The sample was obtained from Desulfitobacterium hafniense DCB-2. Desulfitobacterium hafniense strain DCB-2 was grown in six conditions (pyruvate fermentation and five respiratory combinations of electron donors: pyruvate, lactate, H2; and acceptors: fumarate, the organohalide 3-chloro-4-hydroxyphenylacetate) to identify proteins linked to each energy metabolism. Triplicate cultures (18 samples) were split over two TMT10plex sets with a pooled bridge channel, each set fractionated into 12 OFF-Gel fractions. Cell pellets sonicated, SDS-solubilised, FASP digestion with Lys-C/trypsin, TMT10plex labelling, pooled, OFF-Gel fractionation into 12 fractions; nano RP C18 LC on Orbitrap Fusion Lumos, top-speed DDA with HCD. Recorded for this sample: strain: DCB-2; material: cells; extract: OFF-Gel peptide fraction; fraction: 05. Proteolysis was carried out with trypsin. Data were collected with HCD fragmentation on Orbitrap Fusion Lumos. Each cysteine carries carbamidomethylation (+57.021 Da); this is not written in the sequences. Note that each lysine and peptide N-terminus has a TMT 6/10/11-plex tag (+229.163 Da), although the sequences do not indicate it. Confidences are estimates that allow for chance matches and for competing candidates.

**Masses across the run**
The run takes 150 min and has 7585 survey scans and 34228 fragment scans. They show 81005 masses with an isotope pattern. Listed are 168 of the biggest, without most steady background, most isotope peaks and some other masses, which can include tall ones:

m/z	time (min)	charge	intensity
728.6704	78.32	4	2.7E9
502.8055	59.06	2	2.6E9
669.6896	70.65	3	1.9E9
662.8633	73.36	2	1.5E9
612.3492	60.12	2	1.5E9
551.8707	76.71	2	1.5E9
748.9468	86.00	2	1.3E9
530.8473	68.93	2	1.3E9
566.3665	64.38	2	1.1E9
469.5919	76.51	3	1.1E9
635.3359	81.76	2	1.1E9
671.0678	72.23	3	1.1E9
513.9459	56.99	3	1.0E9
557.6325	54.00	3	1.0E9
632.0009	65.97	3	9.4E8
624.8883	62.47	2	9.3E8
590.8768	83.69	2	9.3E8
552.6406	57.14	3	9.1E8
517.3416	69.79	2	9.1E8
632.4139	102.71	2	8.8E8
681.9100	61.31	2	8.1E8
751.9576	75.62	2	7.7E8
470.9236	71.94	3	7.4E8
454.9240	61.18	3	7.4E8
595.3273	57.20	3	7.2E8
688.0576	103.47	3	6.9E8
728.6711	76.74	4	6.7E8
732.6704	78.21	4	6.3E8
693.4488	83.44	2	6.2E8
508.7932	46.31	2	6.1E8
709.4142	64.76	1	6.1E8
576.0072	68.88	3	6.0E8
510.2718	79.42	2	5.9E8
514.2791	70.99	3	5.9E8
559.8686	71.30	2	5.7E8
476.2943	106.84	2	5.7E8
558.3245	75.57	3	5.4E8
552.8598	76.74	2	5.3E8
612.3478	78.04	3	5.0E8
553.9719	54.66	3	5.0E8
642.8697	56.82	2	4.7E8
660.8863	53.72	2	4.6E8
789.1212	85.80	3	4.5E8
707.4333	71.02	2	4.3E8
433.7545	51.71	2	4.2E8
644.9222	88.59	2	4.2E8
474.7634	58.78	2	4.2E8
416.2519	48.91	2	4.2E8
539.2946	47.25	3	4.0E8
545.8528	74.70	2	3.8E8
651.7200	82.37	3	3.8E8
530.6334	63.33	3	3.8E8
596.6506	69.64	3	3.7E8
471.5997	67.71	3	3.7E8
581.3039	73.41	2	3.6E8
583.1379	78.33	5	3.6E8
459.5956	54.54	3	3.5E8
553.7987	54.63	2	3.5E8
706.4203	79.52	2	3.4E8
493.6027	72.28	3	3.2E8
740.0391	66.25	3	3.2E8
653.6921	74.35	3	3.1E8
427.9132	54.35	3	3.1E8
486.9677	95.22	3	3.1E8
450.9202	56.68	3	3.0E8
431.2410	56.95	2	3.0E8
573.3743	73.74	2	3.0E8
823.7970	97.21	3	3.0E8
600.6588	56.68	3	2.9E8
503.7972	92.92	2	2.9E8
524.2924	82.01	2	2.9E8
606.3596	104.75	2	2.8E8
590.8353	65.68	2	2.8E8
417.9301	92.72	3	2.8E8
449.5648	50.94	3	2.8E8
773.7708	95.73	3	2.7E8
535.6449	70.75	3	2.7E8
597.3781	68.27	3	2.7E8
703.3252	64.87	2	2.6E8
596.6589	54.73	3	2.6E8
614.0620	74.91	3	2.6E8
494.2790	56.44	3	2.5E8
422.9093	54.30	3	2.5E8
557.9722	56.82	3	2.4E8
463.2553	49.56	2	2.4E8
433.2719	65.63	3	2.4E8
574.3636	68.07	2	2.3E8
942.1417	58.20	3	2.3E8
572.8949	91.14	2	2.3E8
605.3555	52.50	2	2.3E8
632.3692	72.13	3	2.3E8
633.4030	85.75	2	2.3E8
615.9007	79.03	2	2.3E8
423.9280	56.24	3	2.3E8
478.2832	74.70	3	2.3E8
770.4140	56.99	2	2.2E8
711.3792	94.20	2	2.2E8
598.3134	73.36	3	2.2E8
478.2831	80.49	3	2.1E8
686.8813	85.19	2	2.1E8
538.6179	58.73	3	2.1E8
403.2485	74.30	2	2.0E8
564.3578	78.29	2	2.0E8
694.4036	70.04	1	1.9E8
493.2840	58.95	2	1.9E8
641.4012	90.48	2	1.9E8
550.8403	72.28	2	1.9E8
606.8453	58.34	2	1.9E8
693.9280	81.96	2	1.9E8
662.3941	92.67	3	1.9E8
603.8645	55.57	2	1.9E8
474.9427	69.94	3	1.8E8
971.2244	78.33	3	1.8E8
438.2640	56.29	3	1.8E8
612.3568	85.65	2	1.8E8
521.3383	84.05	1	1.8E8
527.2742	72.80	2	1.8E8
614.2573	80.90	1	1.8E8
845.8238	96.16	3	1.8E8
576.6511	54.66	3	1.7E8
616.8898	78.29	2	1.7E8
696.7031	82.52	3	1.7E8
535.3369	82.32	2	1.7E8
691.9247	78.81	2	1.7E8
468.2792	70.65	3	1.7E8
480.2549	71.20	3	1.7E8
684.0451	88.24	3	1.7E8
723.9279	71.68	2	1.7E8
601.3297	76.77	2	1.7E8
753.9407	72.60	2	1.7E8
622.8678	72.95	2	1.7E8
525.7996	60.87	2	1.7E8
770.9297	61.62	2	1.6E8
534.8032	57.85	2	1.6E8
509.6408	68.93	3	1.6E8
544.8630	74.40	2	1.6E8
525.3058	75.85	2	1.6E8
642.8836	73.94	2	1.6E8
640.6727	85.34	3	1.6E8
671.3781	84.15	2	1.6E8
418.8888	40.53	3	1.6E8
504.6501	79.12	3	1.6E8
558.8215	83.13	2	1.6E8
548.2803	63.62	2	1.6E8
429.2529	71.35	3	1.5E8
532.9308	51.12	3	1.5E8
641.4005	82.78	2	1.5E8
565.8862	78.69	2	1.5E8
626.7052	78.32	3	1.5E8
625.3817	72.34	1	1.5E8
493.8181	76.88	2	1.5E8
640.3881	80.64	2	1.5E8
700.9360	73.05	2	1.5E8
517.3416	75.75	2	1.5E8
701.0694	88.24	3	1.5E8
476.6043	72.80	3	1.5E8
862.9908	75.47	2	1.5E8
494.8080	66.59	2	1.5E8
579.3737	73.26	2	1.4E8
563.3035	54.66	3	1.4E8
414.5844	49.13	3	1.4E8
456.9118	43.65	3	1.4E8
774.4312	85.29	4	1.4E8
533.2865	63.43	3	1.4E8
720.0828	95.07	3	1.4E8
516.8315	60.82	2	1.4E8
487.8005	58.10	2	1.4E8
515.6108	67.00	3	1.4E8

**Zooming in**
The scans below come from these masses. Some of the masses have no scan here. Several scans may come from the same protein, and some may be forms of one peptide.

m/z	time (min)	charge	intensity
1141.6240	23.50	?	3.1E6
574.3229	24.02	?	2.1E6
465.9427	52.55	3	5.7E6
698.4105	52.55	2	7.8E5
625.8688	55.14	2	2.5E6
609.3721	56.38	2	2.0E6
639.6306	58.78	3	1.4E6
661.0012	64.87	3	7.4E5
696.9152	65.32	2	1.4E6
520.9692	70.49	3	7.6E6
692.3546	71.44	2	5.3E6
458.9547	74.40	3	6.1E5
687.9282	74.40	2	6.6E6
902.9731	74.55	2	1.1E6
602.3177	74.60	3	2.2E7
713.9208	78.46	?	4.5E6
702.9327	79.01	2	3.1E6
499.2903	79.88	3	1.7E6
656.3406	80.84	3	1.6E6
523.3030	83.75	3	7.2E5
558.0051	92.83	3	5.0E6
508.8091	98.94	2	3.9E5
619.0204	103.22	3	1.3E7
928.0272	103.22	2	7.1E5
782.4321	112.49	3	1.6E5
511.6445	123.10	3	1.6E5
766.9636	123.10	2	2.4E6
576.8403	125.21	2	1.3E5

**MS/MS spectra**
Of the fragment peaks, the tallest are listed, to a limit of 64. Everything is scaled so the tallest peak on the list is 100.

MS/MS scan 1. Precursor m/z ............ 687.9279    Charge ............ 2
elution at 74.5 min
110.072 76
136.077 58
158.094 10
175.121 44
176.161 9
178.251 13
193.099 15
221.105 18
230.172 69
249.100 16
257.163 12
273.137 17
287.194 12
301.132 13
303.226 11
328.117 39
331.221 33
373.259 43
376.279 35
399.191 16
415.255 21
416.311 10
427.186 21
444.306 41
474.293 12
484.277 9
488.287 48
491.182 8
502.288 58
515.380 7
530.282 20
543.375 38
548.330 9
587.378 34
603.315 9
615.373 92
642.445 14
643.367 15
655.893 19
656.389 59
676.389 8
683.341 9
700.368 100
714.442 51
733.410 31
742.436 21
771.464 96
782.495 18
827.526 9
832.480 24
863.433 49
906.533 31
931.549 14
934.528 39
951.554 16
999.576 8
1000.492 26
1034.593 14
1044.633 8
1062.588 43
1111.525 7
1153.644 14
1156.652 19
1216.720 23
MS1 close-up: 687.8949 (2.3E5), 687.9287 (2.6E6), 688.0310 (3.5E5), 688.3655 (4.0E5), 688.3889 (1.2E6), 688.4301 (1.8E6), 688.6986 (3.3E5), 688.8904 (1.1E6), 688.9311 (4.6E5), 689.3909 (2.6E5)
Best match: TLVVGGAGDK 99%
Source protein: 60 kDa chaperonin (Dhaf_0716, B8FVZ4)
Annotated peaks:
* 230.172 = tag ion
* 303.226 = a1
* 331.221 = b1
* 376.279 = y1
* 416.311 = a2
* 444.306 = b2
* 515.380 = a3
* 543.375 = b3
* 548.330 = y3
* 642.445 = b4
* 676.389 = y5
* 733.410 = y6
* 827.526 = b7
* 832.480 = y7
* 931.549 = y8
* 999.576 = b9
* 1044.633 = y9
Likely also present: GQSLVGYQHYPDDVVR/3 at m/z 688.03, with y1 175.121, y3 373.259, b2 415.255, y4 488.287, b3 502.288, y5 603.315, b4 615.373, y6 700.368, b5 714.442, b6 771.464, y7 863.433, b7 934.528, y8 1000.492, b8 1062.588

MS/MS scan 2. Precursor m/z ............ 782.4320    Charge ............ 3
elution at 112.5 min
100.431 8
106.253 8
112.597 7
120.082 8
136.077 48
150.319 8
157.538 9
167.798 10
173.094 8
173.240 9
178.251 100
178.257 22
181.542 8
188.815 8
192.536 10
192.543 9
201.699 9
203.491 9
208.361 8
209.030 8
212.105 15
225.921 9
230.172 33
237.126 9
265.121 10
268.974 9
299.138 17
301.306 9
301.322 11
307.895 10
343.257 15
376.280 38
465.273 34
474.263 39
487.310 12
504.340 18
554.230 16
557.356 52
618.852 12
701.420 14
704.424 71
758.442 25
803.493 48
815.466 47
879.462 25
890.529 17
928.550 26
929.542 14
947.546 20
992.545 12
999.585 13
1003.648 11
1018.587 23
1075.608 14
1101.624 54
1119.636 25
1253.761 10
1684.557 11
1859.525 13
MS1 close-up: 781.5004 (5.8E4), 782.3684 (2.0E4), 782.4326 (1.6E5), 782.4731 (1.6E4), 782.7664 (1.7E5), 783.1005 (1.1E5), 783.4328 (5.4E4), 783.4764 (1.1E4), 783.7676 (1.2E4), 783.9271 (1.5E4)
Best match: IVDFVSGATYALGGNM[Oxidation]QK 99%
Source protein: Cell division protein SepF (sepF, Q24TG6)
Annotated peaks:
* 120.082 = F immonium
* 136.077 = Y immonium
* 173.094 = int AT
* 230.172 = tag ion
* 237.126 = int TY-CO
* 265.121 = int TY
* 343.257 = b1
* 376.280 = y1
* 487.310 = y2-NH3
* 504.340 = y2
* 557.356 = b3
* 701.420 = y4-CH4SO
* 704.424 = b4
* 758.442 = y5-CH4SO
* 803.493 = b5
* 815.466 = y6-CH4SO
* 879.462 = y6
* 890.529 = b6
* 928.550 = y7-CH4SO
* 929.542 = b7-H2O
* 947.546 = b7
* 992.545 = y7
* 999.585 = y8-CH4SO
* 1018.587 = b8
* 1101.624 = b9-H2O
* 1119.636 = b9

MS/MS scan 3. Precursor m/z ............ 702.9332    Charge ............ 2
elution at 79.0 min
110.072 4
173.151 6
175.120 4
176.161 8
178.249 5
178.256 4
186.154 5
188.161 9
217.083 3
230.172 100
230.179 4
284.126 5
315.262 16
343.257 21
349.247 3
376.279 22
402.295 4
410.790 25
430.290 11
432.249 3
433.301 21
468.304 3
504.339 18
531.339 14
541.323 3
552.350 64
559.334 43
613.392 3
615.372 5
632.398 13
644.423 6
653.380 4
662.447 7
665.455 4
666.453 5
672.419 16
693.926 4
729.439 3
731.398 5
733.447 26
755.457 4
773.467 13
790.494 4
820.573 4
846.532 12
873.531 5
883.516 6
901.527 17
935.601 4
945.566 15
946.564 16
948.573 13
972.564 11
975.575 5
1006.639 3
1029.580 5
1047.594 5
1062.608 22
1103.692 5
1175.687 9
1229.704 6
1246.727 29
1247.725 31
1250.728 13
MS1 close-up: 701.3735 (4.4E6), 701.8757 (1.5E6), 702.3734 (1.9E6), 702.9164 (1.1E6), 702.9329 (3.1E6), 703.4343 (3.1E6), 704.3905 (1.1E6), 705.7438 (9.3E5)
Best match: LSEITQAGK 99%
Source protein: UvrB/UvrC protein (Dhaf_0387, B8G1T1)
Annotated peaks:
* 217.083 = int SE
* 230.172 = tag ion
* 315.262 = a1
* 343.257 = b1
* 376.279 = y1
* 402.295 = a2
* 430.290 = b2
* 433.301 = y2
* 504.339 = y3
* 531.339 = a3
* 541.323 = b3-H2O
* 559.334 = b3
* 615.372 = y4-NH3
* 632.398 = y4
* 644.423 = a4
* 672.419 = b4
* 693.926 = precursor-H2O++
* 733.447 = y5
* 755.457 = b5-H2O
* 773.467 = b5
* 846.532 = y6
* 873.531 = a6
* 883.516 = b6-H2O
* 901.527 = b6
* 972.564 = b7
* 975.575 = y7
* 1029.580 = b8
* 1062.608 = y8

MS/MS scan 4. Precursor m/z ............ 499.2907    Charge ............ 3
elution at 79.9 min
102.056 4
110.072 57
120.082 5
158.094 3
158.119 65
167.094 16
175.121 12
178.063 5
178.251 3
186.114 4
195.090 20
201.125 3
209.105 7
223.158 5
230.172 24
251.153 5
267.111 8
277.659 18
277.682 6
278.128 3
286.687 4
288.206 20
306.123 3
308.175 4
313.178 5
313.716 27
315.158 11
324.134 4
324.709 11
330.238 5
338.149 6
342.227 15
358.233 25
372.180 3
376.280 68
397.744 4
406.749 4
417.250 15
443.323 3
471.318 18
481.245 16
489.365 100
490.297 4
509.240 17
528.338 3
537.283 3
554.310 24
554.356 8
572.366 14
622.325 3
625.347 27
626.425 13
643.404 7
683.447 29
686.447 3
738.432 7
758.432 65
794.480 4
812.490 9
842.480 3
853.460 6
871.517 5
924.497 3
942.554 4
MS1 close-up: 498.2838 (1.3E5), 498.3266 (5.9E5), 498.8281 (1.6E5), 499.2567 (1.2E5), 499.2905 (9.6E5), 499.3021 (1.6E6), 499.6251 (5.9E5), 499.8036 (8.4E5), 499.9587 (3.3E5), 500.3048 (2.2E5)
Best match: QLTADIAHELR 99%
Source protein: histidine kinase (Dhaf_1366, B8G2A4)
Annotated peaks:
* 102.056 = E immonium
* 110.072 = H immonium
* 158.094 = y1-NH3
* 175.121 = y1
* 230.172 = tag ion
* 277.659 = y4++
* 288.206 = y2
* 313.178 = y5++
* 330.238 = a1
* 338.149 = int AHE
* 358.233 = b1
* 417.250 = y3
* 443.323 = a2
* 471.318 = b2
* 537.283 = y4-NH3
* 554.310 = y4
* 554.356 = b3-H2O
* 572.366 = b3
* 625.347 = y5
* 643.404 = b4
* 738.432 = y6
* 758.432 = b5
* 853.460 = y7
* 871.517 = b6
* 924.497 = y8
* 942.554 = b7

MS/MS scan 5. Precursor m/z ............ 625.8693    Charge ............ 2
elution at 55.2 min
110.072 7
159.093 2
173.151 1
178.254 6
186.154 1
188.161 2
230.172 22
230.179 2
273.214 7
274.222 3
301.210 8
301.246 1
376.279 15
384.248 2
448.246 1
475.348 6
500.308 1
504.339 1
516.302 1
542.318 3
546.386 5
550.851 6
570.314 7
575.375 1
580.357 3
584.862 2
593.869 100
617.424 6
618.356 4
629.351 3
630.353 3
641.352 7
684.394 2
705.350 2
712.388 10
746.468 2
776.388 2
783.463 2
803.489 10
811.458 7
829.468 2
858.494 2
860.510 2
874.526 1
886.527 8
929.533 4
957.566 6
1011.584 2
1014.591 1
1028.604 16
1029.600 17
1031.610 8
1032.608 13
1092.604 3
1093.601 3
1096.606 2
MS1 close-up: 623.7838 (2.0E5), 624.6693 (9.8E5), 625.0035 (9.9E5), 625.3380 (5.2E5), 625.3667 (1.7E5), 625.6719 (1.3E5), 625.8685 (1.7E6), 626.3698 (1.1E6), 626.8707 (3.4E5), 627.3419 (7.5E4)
Best match: AM[Oxidation]GEAAVK 99%
Source protein: Biotin carboxylase (Dhaf_3507, B8FQ64)
Annotated peaks:
* 230.172 = tag ion
* 273.214 = a1
* 301.210 = b1
* 376.279 = y1
* 384.248 = b2-CH4SO
* 448.246 = b2
* 475.348 = y2
* 546.386 = y3
* 570.314 = b4-CH4SO
* 593.869 = precursor-CH4SO++
* 617.424 = y4
* 641.352 = b5-CH4SO
* 705.350 = b5
* 712.388 = b6-CH4SO
* 746.468 = y5
* 776.388 = b6
* 803.489 = y6
* 811.458 = b7-CH4SO
* 886.527 = y7-CH4SO

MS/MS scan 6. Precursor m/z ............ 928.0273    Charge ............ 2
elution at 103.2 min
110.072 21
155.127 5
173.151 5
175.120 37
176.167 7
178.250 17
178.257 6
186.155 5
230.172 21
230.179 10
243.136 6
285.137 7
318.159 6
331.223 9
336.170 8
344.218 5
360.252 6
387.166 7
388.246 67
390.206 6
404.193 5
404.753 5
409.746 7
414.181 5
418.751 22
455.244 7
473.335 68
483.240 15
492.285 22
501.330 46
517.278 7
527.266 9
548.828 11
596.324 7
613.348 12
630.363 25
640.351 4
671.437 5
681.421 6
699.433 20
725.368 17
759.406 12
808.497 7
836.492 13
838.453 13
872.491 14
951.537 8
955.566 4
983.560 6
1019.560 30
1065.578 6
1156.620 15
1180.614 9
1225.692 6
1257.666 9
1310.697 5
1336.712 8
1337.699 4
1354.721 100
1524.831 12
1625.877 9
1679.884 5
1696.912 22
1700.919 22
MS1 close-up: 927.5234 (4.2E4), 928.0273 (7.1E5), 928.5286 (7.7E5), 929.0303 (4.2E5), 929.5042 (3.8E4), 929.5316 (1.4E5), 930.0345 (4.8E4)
Best match: TGIPTHFIELLNDR 99%
Source protein: Phosphoribosylaminoimidazole-succinocarboxamide synthase (purC, B8FP01)
Annotated peaks:
* 110.072 = H immonium
* 175.120 = y1
* 230.172 = tag ion
* 243.136 = int IE
* 285.137 = int HF
* 318.159 = int PTH-H2O
* 331.223 = b1
* 336.170 = int PTH
* 360.252 = a2
* 387.166 = y3-NH3
* 388.246 = b2
* 390.206 = int FIE
* 404.193 = y3
* 473.335 = a3
* 483.240 = int PTHF
* 492.285 = b7++
* 501.330 = b3
* 517.278 = y4
* 527.266 = int HFIE
* 548.828 = b8++
* 596.324 = int PTHFI
* 613.348 = b9++
* 630.363 = y5
* 671.437 = a5
* 681.421 = b5-H2O
* 699.433 = b5
* 725.368 = int PTHFIE
* 759.406 = y6
* 808.497 = a6
* 836.492 = b6
* 872.491 = y7
* 955.566 = a7
* 983.560 = b7
* 1019.560 = y8
* 1156.620 = y9
* 1225.692 = b9
* 1257.666 = y10
* 1336.712 = y11-H2O
* 1337.699 = y11-NH3
* 1354.721 = y11
* 1524.831 = y13

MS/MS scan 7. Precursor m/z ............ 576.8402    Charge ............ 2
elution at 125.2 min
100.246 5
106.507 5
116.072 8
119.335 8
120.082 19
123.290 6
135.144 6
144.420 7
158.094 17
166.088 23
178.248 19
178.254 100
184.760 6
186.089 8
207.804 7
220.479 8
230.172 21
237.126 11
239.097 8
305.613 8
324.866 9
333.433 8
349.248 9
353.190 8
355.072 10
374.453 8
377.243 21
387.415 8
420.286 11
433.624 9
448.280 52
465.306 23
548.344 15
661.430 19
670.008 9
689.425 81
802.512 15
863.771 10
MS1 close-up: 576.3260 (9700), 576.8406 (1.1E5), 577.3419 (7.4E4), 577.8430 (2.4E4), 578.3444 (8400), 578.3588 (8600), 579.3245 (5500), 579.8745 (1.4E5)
Best match: FAQILNAF 99%
Source protein: 4Fe-4S ferredoxin (Dhaf_0249, B8G0P8)
Annotated peaks:
* 120.082 = F immonium
* 158.094 = int NA-CO
* 166.088 = y1
* 186.089 = int NA
* 230.172 = tag ion
* 237.126 = y2
* 349.248 = a1
* 377.243 = b1
* 420.286 = a2
* 448.280 = b2
* 548.344 = a3
* 661.430 = a4
* 689.425 = b4
* 802.512 = b5

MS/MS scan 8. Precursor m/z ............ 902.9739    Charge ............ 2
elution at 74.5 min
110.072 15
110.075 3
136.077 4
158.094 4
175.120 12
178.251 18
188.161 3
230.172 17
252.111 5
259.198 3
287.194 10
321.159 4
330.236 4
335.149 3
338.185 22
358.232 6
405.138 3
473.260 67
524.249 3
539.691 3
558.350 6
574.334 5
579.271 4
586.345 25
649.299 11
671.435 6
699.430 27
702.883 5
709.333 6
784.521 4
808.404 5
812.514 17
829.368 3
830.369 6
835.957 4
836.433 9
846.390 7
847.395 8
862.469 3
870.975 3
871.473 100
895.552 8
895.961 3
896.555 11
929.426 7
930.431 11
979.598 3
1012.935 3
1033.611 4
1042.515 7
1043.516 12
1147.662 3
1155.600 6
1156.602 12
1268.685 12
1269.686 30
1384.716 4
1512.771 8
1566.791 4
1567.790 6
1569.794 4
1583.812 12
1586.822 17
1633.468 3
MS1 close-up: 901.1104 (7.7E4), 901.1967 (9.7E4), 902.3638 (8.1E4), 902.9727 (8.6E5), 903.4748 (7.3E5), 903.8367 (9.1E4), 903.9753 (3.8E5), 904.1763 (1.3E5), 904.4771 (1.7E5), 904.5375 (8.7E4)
Best match: GADILLM[Oxidation]HNAGEYR 99%
Source protein: 4Fe-4S ferredoxin (Dhaf_0249, B8G0P8)
Annotated peaks:
* 110.072 = H immonium
* 136.077 = Y immonium
* 158.094 = y1-NH3
* 175.120 = y1
* 230.172 = tag ion
* 259.198 = a1
* 287.194 = b1
* 321.159 = y2-NH3
* 330.236 = a2
* 338.185 = y2
* 358.232 = b2
* 473.260 = b3
* 524.249 = y4
* 558.350 = a4
* 586.345 = b4
* 671.435 = a5
* 699.430 = b5
* 709.333 = y6
* 784.521 = a6
* 812.514 = b6
* 829.368 = y7-NH3
* 846.390 = y7
* 847.395 = y7 isotope
* 870.975 = precursor-CH4SO++
* 895.552 = b7-CH4SO
* 929.426 = y8-CH4SO
* 1042.515 = y9-CH4SO
* 1155.600 = y10-CH4SO
* 1268.685 = y11-CH4SO

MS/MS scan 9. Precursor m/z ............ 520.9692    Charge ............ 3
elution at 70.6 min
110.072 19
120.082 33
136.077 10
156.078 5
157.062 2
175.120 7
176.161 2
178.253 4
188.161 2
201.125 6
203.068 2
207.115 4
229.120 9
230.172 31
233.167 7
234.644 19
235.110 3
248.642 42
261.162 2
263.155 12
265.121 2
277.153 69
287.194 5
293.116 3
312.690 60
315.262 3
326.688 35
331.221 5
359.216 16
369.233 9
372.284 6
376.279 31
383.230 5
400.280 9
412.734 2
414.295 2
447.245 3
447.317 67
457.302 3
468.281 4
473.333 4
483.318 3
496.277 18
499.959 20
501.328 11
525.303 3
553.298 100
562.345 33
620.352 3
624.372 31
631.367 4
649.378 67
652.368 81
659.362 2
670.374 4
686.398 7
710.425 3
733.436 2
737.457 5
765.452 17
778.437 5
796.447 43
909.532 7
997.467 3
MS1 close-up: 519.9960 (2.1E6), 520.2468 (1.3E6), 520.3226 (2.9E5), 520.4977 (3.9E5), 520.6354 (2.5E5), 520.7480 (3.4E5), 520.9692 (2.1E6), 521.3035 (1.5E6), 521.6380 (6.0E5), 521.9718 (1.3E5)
Best match: EHGVIFSDAK 99%
Source protein: PF04016 domain protein (Dhaf_4260, B8FUJ5)
Annotated peaks:
* 110.072 = H immonium
* 120.082 = F immonium
* 203.068 = int SD
* 207.115 = int FS-CO
* 230.172 = tag ion
* 233.167 = int IF-CO
* 235.110 = int FS
* 248.642 = b2++
* 261.162 = int IF
* 277.153 = b3++
* 326.688 = b4++
* 331.221 = a1
* 359.216 = b1
* 376.279 = y1
* 383.230 = b5++
* 447.317 = y2
* 468.281 = a2
* 496.277 = b2
* 525.303 = a3
* 553.298 = b3
* 562.345 = y3
* 624.372 = a4
* 631.367 = y4-H2O
* 649.378 = y4
* 652.368 = b4
* 737.457 = a5
* 765.452 = b5
* 778.437 = y5-H2O
* 796.447 = y5
* 909.532 = y6

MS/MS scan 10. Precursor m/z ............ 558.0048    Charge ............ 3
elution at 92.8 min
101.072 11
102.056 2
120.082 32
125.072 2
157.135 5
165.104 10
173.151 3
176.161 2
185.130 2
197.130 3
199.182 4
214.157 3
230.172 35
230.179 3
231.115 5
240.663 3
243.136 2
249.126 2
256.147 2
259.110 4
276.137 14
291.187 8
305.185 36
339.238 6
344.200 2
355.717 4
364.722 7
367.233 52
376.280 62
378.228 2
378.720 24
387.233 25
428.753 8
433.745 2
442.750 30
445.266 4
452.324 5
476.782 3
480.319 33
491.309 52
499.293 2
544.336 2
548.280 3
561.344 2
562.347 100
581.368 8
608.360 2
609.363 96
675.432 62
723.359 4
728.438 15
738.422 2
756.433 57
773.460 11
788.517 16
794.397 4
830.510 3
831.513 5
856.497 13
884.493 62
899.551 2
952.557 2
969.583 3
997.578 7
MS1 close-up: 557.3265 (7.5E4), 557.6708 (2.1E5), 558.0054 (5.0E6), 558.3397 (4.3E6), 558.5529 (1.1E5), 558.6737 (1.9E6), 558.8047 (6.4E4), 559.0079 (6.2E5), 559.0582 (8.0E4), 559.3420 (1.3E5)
Best match: HIEFQILADK 99%
Source protein: Biotin carboxylase (Dhaf_3507, B8FQ64)
Annotated peaks:
* 101.072 = Q immonium
* 102.056 = E immonium
* 120.082 = F immonium
* 157.135 = int LA-CO
* 185.130 = int LA
* 230.172 = tag ion
* 240.663 = b2++
* 243.136 = int IE
* 276.137 = int FQ
* 305.185 = b3++
* 339.238 = a1
* 367.233 = b1
* 376.280 = y1
* 378.720 = b4++
* 433.745 = b5-H2O++
* 442.750 = b5++
* 452.324 = a2
* 480.319 = b2
* 491.309 = y2
* 499.293 = b6++
* 544.336 = y3-H2O
* 562.347 = y3
* 581.368 = a3
* 609.363 = b3
* 675.432 = y4
* 728.438 = a4
* 738.422 = b4-H2O
* 756.433 = b4
* 788.517 = y5
* 856.497 = a5
* 884.493 = b5
* 899.551 = y6-NH3
* 969.583 = a6
* 997.578 = b6

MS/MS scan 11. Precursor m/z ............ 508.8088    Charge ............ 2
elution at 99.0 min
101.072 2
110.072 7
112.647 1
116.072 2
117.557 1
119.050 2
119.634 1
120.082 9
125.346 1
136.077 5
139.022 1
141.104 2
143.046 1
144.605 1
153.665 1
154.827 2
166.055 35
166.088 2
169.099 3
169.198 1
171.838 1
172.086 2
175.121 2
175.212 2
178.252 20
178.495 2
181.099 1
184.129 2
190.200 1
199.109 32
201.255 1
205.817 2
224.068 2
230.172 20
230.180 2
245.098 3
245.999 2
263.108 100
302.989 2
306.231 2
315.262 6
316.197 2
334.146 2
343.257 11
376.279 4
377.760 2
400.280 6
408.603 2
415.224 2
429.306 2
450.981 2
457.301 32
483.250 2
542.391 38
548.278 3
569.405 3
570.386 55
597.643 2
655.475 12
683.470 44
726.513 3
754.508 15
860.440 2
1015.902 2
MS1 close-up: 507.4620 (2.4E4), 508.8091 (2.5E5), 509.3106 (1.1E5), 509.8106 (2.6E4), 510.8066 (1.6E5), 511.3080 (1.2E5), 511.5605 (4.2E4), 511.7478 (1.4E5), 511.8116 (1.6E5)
Best match: IGGILAPM[Oxidation] 98%
Source protein: Major facilitator superfamily MFS_1 (Dhaf_1482, B8FP09)
Annotated peaks:
* 141.104 = int AP-CO
* 166.055 = y1
* 169.099 = int AP
* 199.109 = y2-CH4SO
* 230.172 = tag ion
* 245.098 = y2-H2O
* 263.108 = y2
* 315.262 = a1
* 334.146 = y3
* 343.257 = b1
* 400.280 = b2
* 429.306 = a3
* 457.301 = b3
* 542.391 = a4
* 570.386 = b4
* 655.475 = a5
* 683.470 = b5
* 726.513 = a6
* 754.508 = b6

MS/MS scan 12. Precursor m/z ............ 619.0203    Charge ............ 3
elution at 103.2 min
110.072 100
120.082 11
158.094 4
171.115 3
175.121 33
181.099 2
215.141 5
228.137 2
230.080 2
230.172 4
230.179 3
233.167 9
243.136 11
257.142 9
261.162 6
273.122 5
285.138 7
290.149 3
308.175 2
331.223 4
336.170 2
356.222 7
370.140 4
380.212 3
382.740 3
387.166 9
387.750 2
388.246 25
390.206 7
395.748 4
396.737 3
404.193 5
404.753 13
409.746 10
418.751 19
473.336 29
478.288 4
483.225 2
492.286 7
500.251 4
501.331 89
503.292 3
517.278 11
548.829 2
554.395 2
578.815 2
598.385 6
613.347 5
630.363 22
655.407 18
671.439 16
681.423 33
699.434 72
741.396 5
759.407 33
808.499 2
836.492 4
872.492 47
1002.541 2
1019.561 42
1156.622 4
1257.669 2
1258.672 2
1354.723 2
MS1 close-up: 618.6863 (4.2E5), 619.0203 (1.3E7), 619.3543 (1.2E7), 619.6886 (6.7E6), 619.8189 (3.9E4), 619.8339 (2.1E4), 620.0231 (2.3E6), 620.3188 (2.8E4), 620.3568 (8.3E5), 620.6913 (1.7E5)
The same neutral mass as scan 6, in a different charge state and at about the same time. Shared peaks include that scan's y4, y5, y6, y7, y8, y9, y10 and y11.
Best match: TGIPTHFIELLNDR 99%
Source protein: Phosphoribosylaminoimidazole-succinocarboxamide synthase (purC, B8FP01)
Annotated peaks:
* 110.072 = H immonium
* 120.082 = F immonium
* 158.094 = y1-NH3
* 171.115 = int GI
* 175.121 = y1
* 215.141 = int IE-CO
* 228.137 = int LN
* 230.080 = int ND
* 230.172 = tag ion
* 233.167 = int FI-CO
* 243.136 = int IE
* 257.142 = int HF-CO
* 261.162 = int FI
* 273.122 = y2-NH3
* 285.138 = int HF
* 290.149 = y2
* 331.223 = b1
* 336.170 = int PTH
* 356.222 = int IEL
* 380.212 = y6++
* 387.166 = y3-NH3
* 388.246 = b2
* 390.206 = int FIE
* 404.193 = y3
* 409.746 = b6-H2O++
* 418.751 = b6++
* 473.336 = a3
* 492.286 = b7++
* 500.251 = y4-NH3
* 501.331 = b3
* 503.292 = int FIEL
* 517.278 = y4
* 548.829 = b8++
* 578.815 = y9++
* 598.385 = b4
* 613.347 = b9++
* 630.363 = y5
* 671.439 = a5
* 681.423 = b5-H2O
* 699.434 = b5
* 741.396 = y6-H2O
* 759.407 = y6
* 808.499 = a6
* 836.492 = b6
* 872.492 = y7
* 1002.541 = y8-NH3
* 1019.561 = y8
* 1156.622 = y9
* 1257.669 = y10
* 1258.672 = y10 isotope
* 1354.723 = y11

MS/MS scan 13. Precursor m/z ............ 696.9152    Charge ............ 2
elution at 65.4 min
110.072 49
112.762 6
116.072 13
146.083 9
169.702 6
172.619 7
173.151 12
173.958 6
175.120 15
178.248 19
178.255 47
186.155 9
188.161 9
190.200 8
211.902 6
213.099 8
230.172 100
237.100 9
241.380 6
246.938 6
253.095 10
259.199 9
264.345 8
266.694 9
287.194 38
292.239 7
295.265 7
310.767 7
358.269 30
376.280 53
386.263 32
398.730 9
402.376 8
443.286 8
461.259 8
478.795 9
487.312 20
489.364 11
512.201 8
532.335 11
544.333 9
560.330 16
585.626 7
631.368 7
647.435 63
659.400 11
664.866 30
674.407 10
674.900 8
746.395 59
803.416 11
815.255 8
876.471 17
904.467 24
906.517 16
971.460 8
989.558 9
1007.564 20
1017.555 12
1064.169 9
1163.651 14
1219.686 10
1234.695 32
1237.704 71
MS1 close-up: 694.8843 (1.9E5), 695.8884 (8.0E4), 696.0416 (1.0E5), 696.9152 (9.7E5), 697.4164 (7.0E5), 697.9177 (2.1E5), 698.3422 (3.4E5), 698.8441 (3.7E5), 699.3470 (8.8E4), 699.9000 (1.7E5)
Best match: GVTGSDGTLK 99%
Source protein: LPXTG-motif cell wall anchor domain protein (Dhaf_4303, B8FUN8)
Annotated peaks:
* 230.172 = tag ion
* 259.199 = a1
* 287.194 = b1
* 358.269 = a2
* 376.280 = y1
* 386.263 = b2
* 487.312 = b3
* 489.364 = y2
* 544.333 = b4
* 631.368 = b5
* 647.435 = y4
* 746.395 = b6
* 803.416 = b7
* 876.471 = a8
* 904.467 = b8
* 906.517 = y7
* 989.558 = y8-H2O
* 1007.564 = y8
* 1017.555 = b9

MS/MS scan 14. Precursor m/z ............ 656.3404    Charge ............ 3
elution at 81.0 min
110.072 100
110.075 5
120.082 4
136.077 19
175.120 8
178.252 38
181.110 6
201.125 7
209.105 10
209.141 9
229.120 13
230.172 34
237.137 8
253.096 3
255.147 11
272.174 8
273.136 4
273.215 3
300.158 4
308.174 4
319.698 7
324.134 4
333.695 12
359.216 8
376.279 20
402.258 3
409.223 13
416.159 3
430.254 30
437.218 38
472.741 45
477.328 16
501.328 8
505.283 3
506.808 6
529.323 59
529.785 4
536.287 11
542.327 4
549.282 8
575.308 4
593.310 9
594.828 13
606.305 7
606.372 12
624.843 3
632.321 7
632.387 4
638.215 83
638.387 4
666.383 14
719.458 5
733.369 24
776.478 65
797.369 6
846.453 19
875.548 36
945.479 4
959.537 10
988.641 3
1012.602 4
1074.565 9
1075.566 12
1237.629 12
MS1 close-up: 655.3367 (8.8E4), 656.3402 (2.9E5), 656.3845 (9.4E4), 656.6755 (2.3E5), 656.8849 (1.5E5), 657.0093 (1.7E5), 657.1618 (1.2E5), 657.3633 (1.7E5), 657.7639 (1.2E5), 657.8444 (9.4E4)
Best match: EAVHYDLLTM[Oxidation]NYPR 99%
Source protein: Fumarate reductase/succinate dehydrogenase flavoprotein domain protein (Dhaf_2538, B8FUF1)
Annotated peaks:
* 110.072 = H immonium
* 136.077 = Y immonium
* 175.120 = y1
* 230.172 = tag ion
* 255.147 = y2-NH3
* 272.174 = y2
* 308.174 = int AVH
* 333.695 = b4++
* 359.216 = b1
* 402.258 = a2
* 416.159 = int HYD
* 430.254 = b2
* 472.741 = b6++
* 501.328 = a3
* 529.323 = b3
* 549.282 = y4
* 632.321 = y5-CH4SO
* 638.387 = a4
* 666.383 = b4
* 733.369 = y6-CH4SO
* 797.369 = y6
* 846.453 = y7-CH4SO
* 959.537 = y8-CH4SO
* 1074.565 = y9-CH4SO
* 1237.629 = y10-CH4SO

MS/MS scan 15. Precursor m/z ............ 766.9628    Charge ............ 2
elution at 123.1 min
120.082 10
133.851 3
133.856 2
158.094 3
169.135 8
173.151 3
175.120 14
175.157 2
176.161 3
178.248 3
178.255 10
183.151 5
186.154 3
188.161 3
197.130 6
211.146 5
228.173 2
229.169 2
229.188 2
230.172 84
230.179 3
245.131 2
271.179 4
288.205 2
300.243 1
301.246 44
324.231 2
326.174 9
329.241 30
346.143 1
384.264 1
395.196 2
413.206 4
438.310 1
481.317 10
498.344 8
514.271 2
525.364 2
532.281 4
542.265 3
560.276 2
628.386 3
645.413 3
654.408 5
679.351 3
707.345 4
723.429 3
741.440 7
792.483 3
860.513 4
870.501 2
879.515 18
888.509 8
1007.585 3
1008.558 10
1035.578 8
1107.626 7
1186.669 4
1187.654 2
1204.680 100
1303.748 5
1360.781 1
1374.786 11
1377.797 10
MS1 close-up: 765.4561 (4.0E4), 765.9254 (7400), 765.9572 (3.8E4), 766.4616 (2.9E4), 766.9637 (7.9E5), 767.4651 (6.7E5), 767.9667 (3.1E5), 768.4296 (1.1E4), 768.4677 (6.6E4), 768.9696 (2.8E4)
Best match: VPVESFFPLLR 99%
Source protein: 4Fe-4S ferredoxin (Dhaf_0249, B8G0P8)
Annotated peaks:
* 120.082 = F immonium
* 158.094 = y1-NH3
* 169.135 = int PV-CO
* 175.120 = y1
* 183.151 = int PL-CO
* 197.130 = int PV
* 211.146 = int PL
* 230.172 = tag ion
* 245.131 = int FP
* 271.179 = y2-NH3
* 288.205 = y2
* 301.246 = a1
* 324.231 = int PLL
* 326.174 = int PVE
* 329.241 = b1
* 384.264 = y3-NH3
* 413.206 = int PVES
* 481.317 = y4-NH3
* 498.344 = y4
* 525.364 = b3
* 560.276 = int PVESF
* 628.386 = y5-NH3
* 645.413 = y5
* 654.408 = b4
* 707.345 = int PVESFF
* 723.429 = b5-H2O
* 741.440 = b5
* 792.483 = y6
* 860.513 = a6
* 870.501 = b6-H2O
* 879.515 = y7
* 888.509 = b6
* 1007.585 = a7
* 1008.558 = y8
* 1035.578 = b7
* 1107.626 = y9
* 1186.669 = y10-H2O
* 1187.654 = y10-NH3
* 1204.680 = y10

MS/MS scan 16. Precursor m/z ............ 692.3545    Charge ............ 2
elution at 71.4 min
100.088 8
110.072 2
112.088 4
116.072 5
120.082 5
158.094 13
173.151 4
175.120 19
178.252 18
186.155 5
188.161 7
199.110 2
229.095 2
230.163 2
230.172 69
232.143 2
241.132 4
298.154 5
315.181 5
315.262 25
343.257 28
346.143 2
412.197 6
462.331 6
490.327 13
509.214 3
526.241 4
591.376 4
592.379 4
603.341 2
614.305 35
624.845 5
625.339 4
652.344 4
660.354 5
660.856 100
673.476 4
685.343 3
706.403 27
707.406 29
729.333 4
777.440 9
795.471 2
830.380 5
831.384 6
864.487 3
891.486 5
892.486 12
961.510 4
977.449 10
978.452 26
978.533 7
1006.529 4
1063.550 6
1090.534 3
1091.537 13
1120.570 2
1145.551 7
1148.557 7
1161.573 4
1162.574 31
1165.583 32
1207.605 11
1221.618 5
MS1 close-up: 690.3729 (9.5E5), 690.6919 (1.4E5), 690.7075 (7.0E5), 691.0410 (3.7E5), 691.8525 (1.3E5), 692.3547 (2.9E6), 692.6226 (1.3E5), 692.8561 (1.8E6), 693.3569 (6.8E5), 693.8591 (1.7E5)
Best match: LFTDANNGM[Oxidation]R 99%
Source protein: 4Fe-4S ferredoxin (Dhaf_0249, B8G0P8)
Annotated peaks:
* 112.088 = R-NH3 immonium
* 120.082 = F immonium
* 158.094 = y1-NH3
* 175.120 = y1
* 230.172 = tag ion
* 315.181 = y3-CH4SO
* 315.262 = a1
* 343.257 = b1
* 462.331 = a2
* 490.327 = b2
* 591.376 = b3
* 614.305 = y6-CH4SO
* 660.354 = precursor-CH4SO++
* 706.403 = b4
* 729.333 = y7-CH4SO
* 777.440 = b5
* 830.380 = y8-CH4SO
* 891.486 = b6
* 977.449 = y9-CH4SO

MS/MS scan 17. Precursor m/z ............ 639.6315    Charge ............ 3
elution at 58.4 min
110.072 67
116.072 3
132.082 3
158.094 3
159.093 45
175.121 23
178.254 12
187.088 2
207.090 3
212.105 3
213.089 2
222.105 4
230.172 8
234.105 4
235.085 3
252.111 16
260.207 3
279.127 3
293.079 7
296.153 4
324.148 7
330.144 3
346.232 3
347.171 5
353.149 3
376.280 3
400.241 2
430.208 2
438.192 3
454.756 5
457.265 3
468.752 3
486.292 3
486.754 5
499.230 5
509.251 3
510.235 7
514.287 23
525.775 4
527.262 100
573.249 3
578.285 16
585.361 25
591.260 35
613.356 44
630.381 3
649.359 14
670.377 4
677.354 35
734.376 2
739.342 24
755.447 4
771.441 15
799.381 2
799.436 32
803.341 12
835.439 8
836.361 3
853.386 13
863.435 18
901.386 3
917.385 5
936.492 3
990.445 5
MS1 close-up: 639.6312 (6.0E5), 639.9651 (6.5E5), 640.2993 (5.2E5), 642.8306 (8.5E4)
Best match: M[Oxidation]SGGVWHNPDPM[Oxidation]GDR 99%
Source protein: Fumarate reductase/succinate dehydrogenase flavoprotein domain protein (Dhaf_2538, B8FUF1)
Annotated peaks:
* 110.072 = H immonium
* 158.094 = y1-NH3
* 159.093 = W immonium
* 175.121 = y1
* 230.172 = tag ion
* 330.144 = y3-NH3
* 347.171 = y3
* 400.241 = b2-CH4SO
* 430.208 = y4-CH4SO
* 438.192 = int WHN
* 457.265 = b3-CH4SO
* 514.287 = b4-CH4SO
* 527.262 = y5-CH4SO
* 573.249 = y5-H2O
* 578.285 = b4
* 591.260 = y5
* 613.356 = b5-CH4SO
* 649.359 = a5
* 677.354 = b5
* 739.342 = y7-CH4SO
* 799.436 = b6-CH4SO
* 803.341 = y7
* 835.439 = a6
* 853.386 = y8-CH4SO
* 863.435 = b6
* 917.385 = y8
* 936.492 = b7-CH4SO
* 990.445 = y9-CH4SO

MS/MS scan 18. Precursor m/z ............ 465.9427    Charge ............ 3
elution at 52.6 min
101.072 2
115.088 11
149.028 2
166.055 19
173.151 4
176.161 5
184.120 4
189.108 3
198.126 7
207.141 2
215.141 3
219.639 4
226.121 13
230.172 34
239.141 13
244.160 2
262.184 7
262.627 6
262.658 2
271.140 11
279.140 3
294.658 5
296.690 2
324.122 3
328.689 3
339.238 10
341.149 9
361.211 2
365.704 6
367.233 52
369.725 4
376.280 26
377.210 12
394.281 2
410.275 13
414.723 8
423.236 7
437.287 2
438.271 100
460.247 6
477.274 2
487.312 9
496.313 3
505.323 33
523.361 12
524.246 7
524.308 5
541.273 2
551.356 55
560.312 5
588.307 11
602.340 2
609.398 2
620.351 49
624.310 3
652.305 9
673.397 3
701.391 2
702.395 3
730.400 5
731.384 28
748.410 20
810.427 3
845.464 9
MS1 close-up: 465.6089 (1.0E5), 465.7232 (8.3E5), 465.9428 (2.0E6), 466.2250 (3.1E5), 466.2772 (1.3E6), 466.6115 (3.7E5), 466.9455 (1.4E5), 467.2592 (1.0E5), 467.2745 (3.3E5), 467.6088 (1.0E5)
Best match: HALPQDEK 99%
Source protein: MAE-28990/MAE-18760-like HEPN domain-containing protein (Dhaf_0644, B8FVS3)
Annotated peaks:
* 101.072 = Q immonium
* 184.120 = b1++
* 198.126 = int PQ-CO
* 219.639 = b2++
* 226.121 = int PQ
* 230.172 = tag ion
* 244.160 = y2-H2O++
* 339.238 = a1
* 341.149 = int PQD
* 365.704 = y4-H2O++
* 367.233 = b1
* 376.280 = y1
* 410.275 = a2
* 414.723 = y5-NH3++
* 423.236 = y5++
* 438.271 = b2
* 487.312 = y2-H2O
* 505.323 = y2
* 523.361 = a3
* 551.356 = b3
* 602.340 = y3-H2O
* 620.351 = y3
* 730.400 = y4-H2O
* 731.384 = y4-NH3
* 748.410 = y4
* 845.464 = y5

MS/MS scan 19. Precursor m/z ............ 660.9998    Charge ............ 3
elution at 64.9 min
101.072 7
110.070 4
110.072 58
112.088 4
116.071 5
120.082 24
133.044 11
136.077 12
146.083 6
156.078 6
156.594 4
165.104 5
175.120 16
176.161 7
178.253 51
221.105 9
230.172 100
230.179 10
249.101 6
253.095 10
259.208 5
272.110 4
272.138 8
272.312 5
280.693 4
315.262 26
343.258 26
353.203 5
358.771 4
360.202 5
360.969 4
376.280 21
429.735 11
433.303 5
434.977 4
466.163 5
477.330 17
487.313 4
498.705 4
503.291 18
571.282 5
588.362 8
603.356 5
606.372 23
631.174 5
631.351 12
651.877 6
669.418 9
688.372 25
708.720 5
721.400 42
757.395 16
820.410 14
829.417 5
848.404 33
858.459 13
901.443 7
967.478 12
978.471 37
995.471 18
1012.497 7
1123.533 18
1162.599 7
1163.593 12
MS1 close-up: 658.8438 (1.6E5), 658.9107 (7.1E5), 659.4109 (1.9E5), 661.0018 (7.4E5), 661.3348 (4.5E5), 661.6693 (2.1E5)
Best match: LCQGCFQHDETK 99%
Source protein: Uncharacterized protein (Dhaf_4385, B8FVI8)
Annotated peaks:
* 101.072 = Q immonium
* 110.072 = H immonium
* 120.082 = F immonium
* 133.044 = C(cam) immonium
* 230.172 = tag ion
* 253.095 = int HD
* 315.262 = a1
* 343.258 = b1
* 376.280 = y1
* 429.735 = y5++
* 477.330 = y2
* 503.291 = b2
* 588.362 = y3-H2O
* 603.356 = a3
* 606.372 = y3
* 631.351 = b3
* 688.372 = b4
* 721.400 = y4
* 820.410 = a5
* 848.404 = b5
* 858.459 = y5
* 967.478 = a6
* 995.471 = b6
* 1123.533 = b7

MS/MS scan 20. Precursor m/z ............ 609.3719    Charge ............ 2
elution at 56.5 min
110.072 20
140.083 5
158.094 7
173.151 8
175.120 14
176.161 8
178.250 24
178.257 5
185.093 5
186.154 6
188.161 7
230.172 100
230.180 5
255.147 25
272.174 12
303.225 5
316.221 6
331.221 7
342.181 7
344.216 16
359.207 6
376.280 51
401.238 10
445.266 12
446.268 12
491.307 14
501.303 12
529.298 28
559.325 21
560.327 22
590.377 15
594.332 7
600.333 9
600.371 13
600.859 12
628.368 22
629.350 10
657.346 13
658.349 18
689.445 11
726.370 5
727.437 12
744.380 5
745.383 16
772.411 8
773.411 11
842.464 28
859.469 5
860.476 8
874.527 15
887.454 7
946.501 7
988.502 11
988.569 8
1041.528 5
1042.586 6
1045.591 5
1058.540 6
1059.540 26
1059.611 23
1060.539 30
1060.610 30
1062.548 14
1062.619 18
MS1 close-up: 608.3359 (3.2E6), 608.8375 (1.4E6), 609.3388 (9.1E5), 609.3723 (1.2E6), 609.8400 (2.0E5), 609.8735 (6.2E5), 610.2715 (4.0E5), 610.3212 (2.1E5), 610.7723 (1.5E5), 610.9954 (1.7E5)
Best match: NGQVVDK 99%
Source protein: Thioredoxin (Dhaf_3584, B8FQR4)
Annotated peaks:
* 230.172 = tag ion
* 316.221 = a1
* 344.216 = b1
* 376.280 = y1
* 401.238 = b2
* 491.307 = y2
* 501.303 = a3
* 529.298 = b3
* 590.377 = y3
* 600.371 = precursor-H2O++
* 600.859 = precursor-NH3++
* 628.368 = b4
* 689.445 = y4
* 727.437 = b5
* 842.464 = b6
* 874.527 = y6
Likely also present: TNPDSLSPR/2 at m/z 608.34, with y1 175.120, y2 272.174, y3 359.207, b2 445.266, y5 559.325, b4 657.346, b5 744.380

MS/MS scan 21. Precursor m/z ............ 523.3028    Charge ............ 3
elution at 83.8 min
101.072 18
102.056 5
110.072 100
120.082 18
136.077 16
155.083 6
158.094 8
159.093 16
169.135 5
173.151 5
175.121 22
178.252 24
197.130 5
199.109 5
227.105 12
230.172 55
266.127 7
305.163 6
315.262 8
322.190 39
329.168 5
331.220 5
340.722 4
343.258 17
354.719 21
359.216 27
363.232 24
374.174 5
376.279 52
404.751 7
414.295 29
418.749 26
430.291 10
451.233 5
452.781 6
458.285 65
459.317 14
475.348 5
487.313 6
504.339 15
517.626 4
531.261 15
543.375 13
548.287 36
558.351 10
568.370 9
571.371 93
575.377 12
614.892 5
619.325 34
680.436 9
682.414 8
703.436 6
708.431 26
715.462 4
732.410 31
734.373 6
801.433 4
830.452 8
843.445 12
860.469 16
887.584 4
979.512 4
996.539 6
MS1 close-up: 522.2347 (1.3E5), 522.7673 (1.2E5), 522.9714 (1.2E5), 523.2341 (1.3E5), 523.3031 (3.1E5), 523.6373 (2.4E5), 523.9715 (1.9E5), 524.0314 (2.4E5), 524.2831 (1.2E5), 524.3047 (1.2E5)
Best match: EVLHQLAPQ[Deamidated]FR 99%
Source protein: 4Fe-4S ferredoxin (Dhaf_0249, B8G0P8)
Annotated peaks:
* 101.072 = Q immonium
* 102.056 = E immonium
* 110.072 = H immonium
* 120.082 = F immonium
* 158.094 = y1-NH3
* 175.121 = y1
* 199.109 = int PQ[Deamidated]-CO
* 227.105 = int PQ[Deamidated]
* 230.172 = tag ion
* 266.127 = int HQ
* 305.163 = y2-NH3
* 322.190 = y2
* 331.220 = a1
* 354.719 = b4++
* 359.216 = b1
* 374.174 = int PQ[Deamidated]F
* 418.749 = b5++
* 430.291 = a2
* 451.233 = y3
* 458.285 = b2
* 517.626 = precursor-NH3+++
* 531.261 = y4-NH3
* 543.375 = a3
* 548.287 = y4
* 571.371 = b3
* 619.325 = y5
* 680.436 = a4
* 708.431 = b4
* 732.410 = y6
* 843.445 = y7-NH3
* 860.469 = y7

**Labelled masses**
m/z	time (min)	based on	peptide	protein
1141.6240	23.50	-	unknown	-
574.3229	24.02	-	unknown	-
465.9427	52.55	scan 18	HALPQDEK	MAE-28990/MAE-18760-like HEPN domain-containing protein (B8FVS3)
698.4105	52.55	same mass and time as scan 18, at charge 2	HALPQDEK	MAE-28990/MAE-18760-like HEPN domain-containing protein (B8FVS3)
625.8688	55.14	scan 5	AM[Oxidation]GEAAVK	Biotin carboxylase (B8FQ64)
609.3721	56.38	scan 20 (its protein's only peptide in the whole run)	NGQVVDK	Thioredoxin (B8FQR4) (rests on one peptide)
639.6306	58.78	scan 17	M[Oxidation]SGGVWHNPDPM[Oxidation]GDR	Fumarate reductase/succinate dehydrogenase flavoprotein domain protein (B8FUF1)
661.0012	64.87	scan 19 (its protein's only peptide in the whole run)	LCQGCFQHDETK	Uncharacterized protein (B8FVI8) (rests on one peptide)
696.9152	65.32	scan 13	GVTGSDGTLK	LPXTG-motif cell wall anchor domain protein (B8FUN8)
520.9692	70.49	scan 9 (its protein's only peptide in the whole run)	EHGVIFSDAK	PF04016 domain protein (B8FUJ5) (rests on one peptide)
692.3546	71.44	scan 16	LFTDANNGM[Oxidation]R	4Fe-4S ferredoxin (B8G0P8)
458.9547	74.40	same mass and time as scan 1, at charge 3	TLVVGGAGDK	60 kDa chaperonin (B8FVZ4)
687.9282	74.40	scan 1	TLVVGGAGDK	60 kDa chaperonin (B8FVZ4)
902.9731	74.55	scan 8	GADILLM[Oxidation]HNAGEYR	4Fe-4S ferredoxin (B8G0P8)
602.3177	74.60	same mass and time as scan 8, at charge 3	GADILLM[Oxidation]HNAGEYR	4Fe-4S ferredoxin (B8G0P8)
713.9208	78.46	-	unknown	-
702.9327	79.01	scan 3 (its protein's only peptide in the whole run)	LSEITQAGK	UvrB/UvrC protein (B8G1T1) (rests on one peptide)
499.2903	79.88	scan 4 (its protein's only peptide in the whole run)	QLTADIAHELR	histidine kinase (B8G2A4) (rests on one peptide)
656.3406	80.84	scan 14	EAVHYDLLTM[Oxidation]NYPR	Fumarate reductase/succinate dehydrogenase flavoprotein domain protein (B8FUF1)
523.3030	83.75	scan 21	EVLHQLAPQ[Deamidated]FR	4Fe-4S ferredoxin (B8G0P8)
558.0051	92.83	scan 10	HIEFQILADK	Biotin carboxylase (B8FQ64)
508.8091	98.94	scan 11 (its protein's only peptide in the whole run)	IGGILAPM[Oxidation]	Major facilitator superfamily MFS_1 (B8FP09) (rests on one peptide)
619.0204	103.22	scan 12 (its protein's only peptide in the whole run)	TGIPTHFIELLNDR	purC (rests on one peptide)
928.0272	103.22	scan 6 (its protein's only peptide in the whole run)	TGIPTHFIELLNDR	purC (rests on one peptide)
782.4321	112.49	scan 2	IVDFVSGATYALGGNM[Oxidation]QK	sepF
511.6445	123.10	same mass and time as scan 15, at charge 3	VPVESFFPLLR	4Fe-4S ferredoxin (B8G0P8)
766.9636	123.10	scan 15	VPVESFFPLLR	4Fe-4S ferredoxin (B8G0P8)
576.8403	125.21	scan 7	FAQILNAF	4Fe-4S ferredoxin (B8G0P8)

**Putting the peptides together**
- Scans 5 and 10: 2 peptides of Biotin carboxylase (Dhaf_3507, B8FQ64). These scans cover residues 208-217 and 254-261 of its 448 residues.
- Scans 7, 8, 15, 16 and 21: 5 peptides of 4Fe-4S ferredoxin (Dhaf_0249, B8G0P8). These scans cover residues 88-97, 265-278, 366-376, 415-425 and 464-471 of its 537 residues.
- Scans 14 and 17: 2 peptides of Fumarate reductase/succinate dehydrogenase flavoprotein domain protein (Dhaf_2538, B8FUF1). These scans cover residues 102-116 and 400-413 of its 596 residues.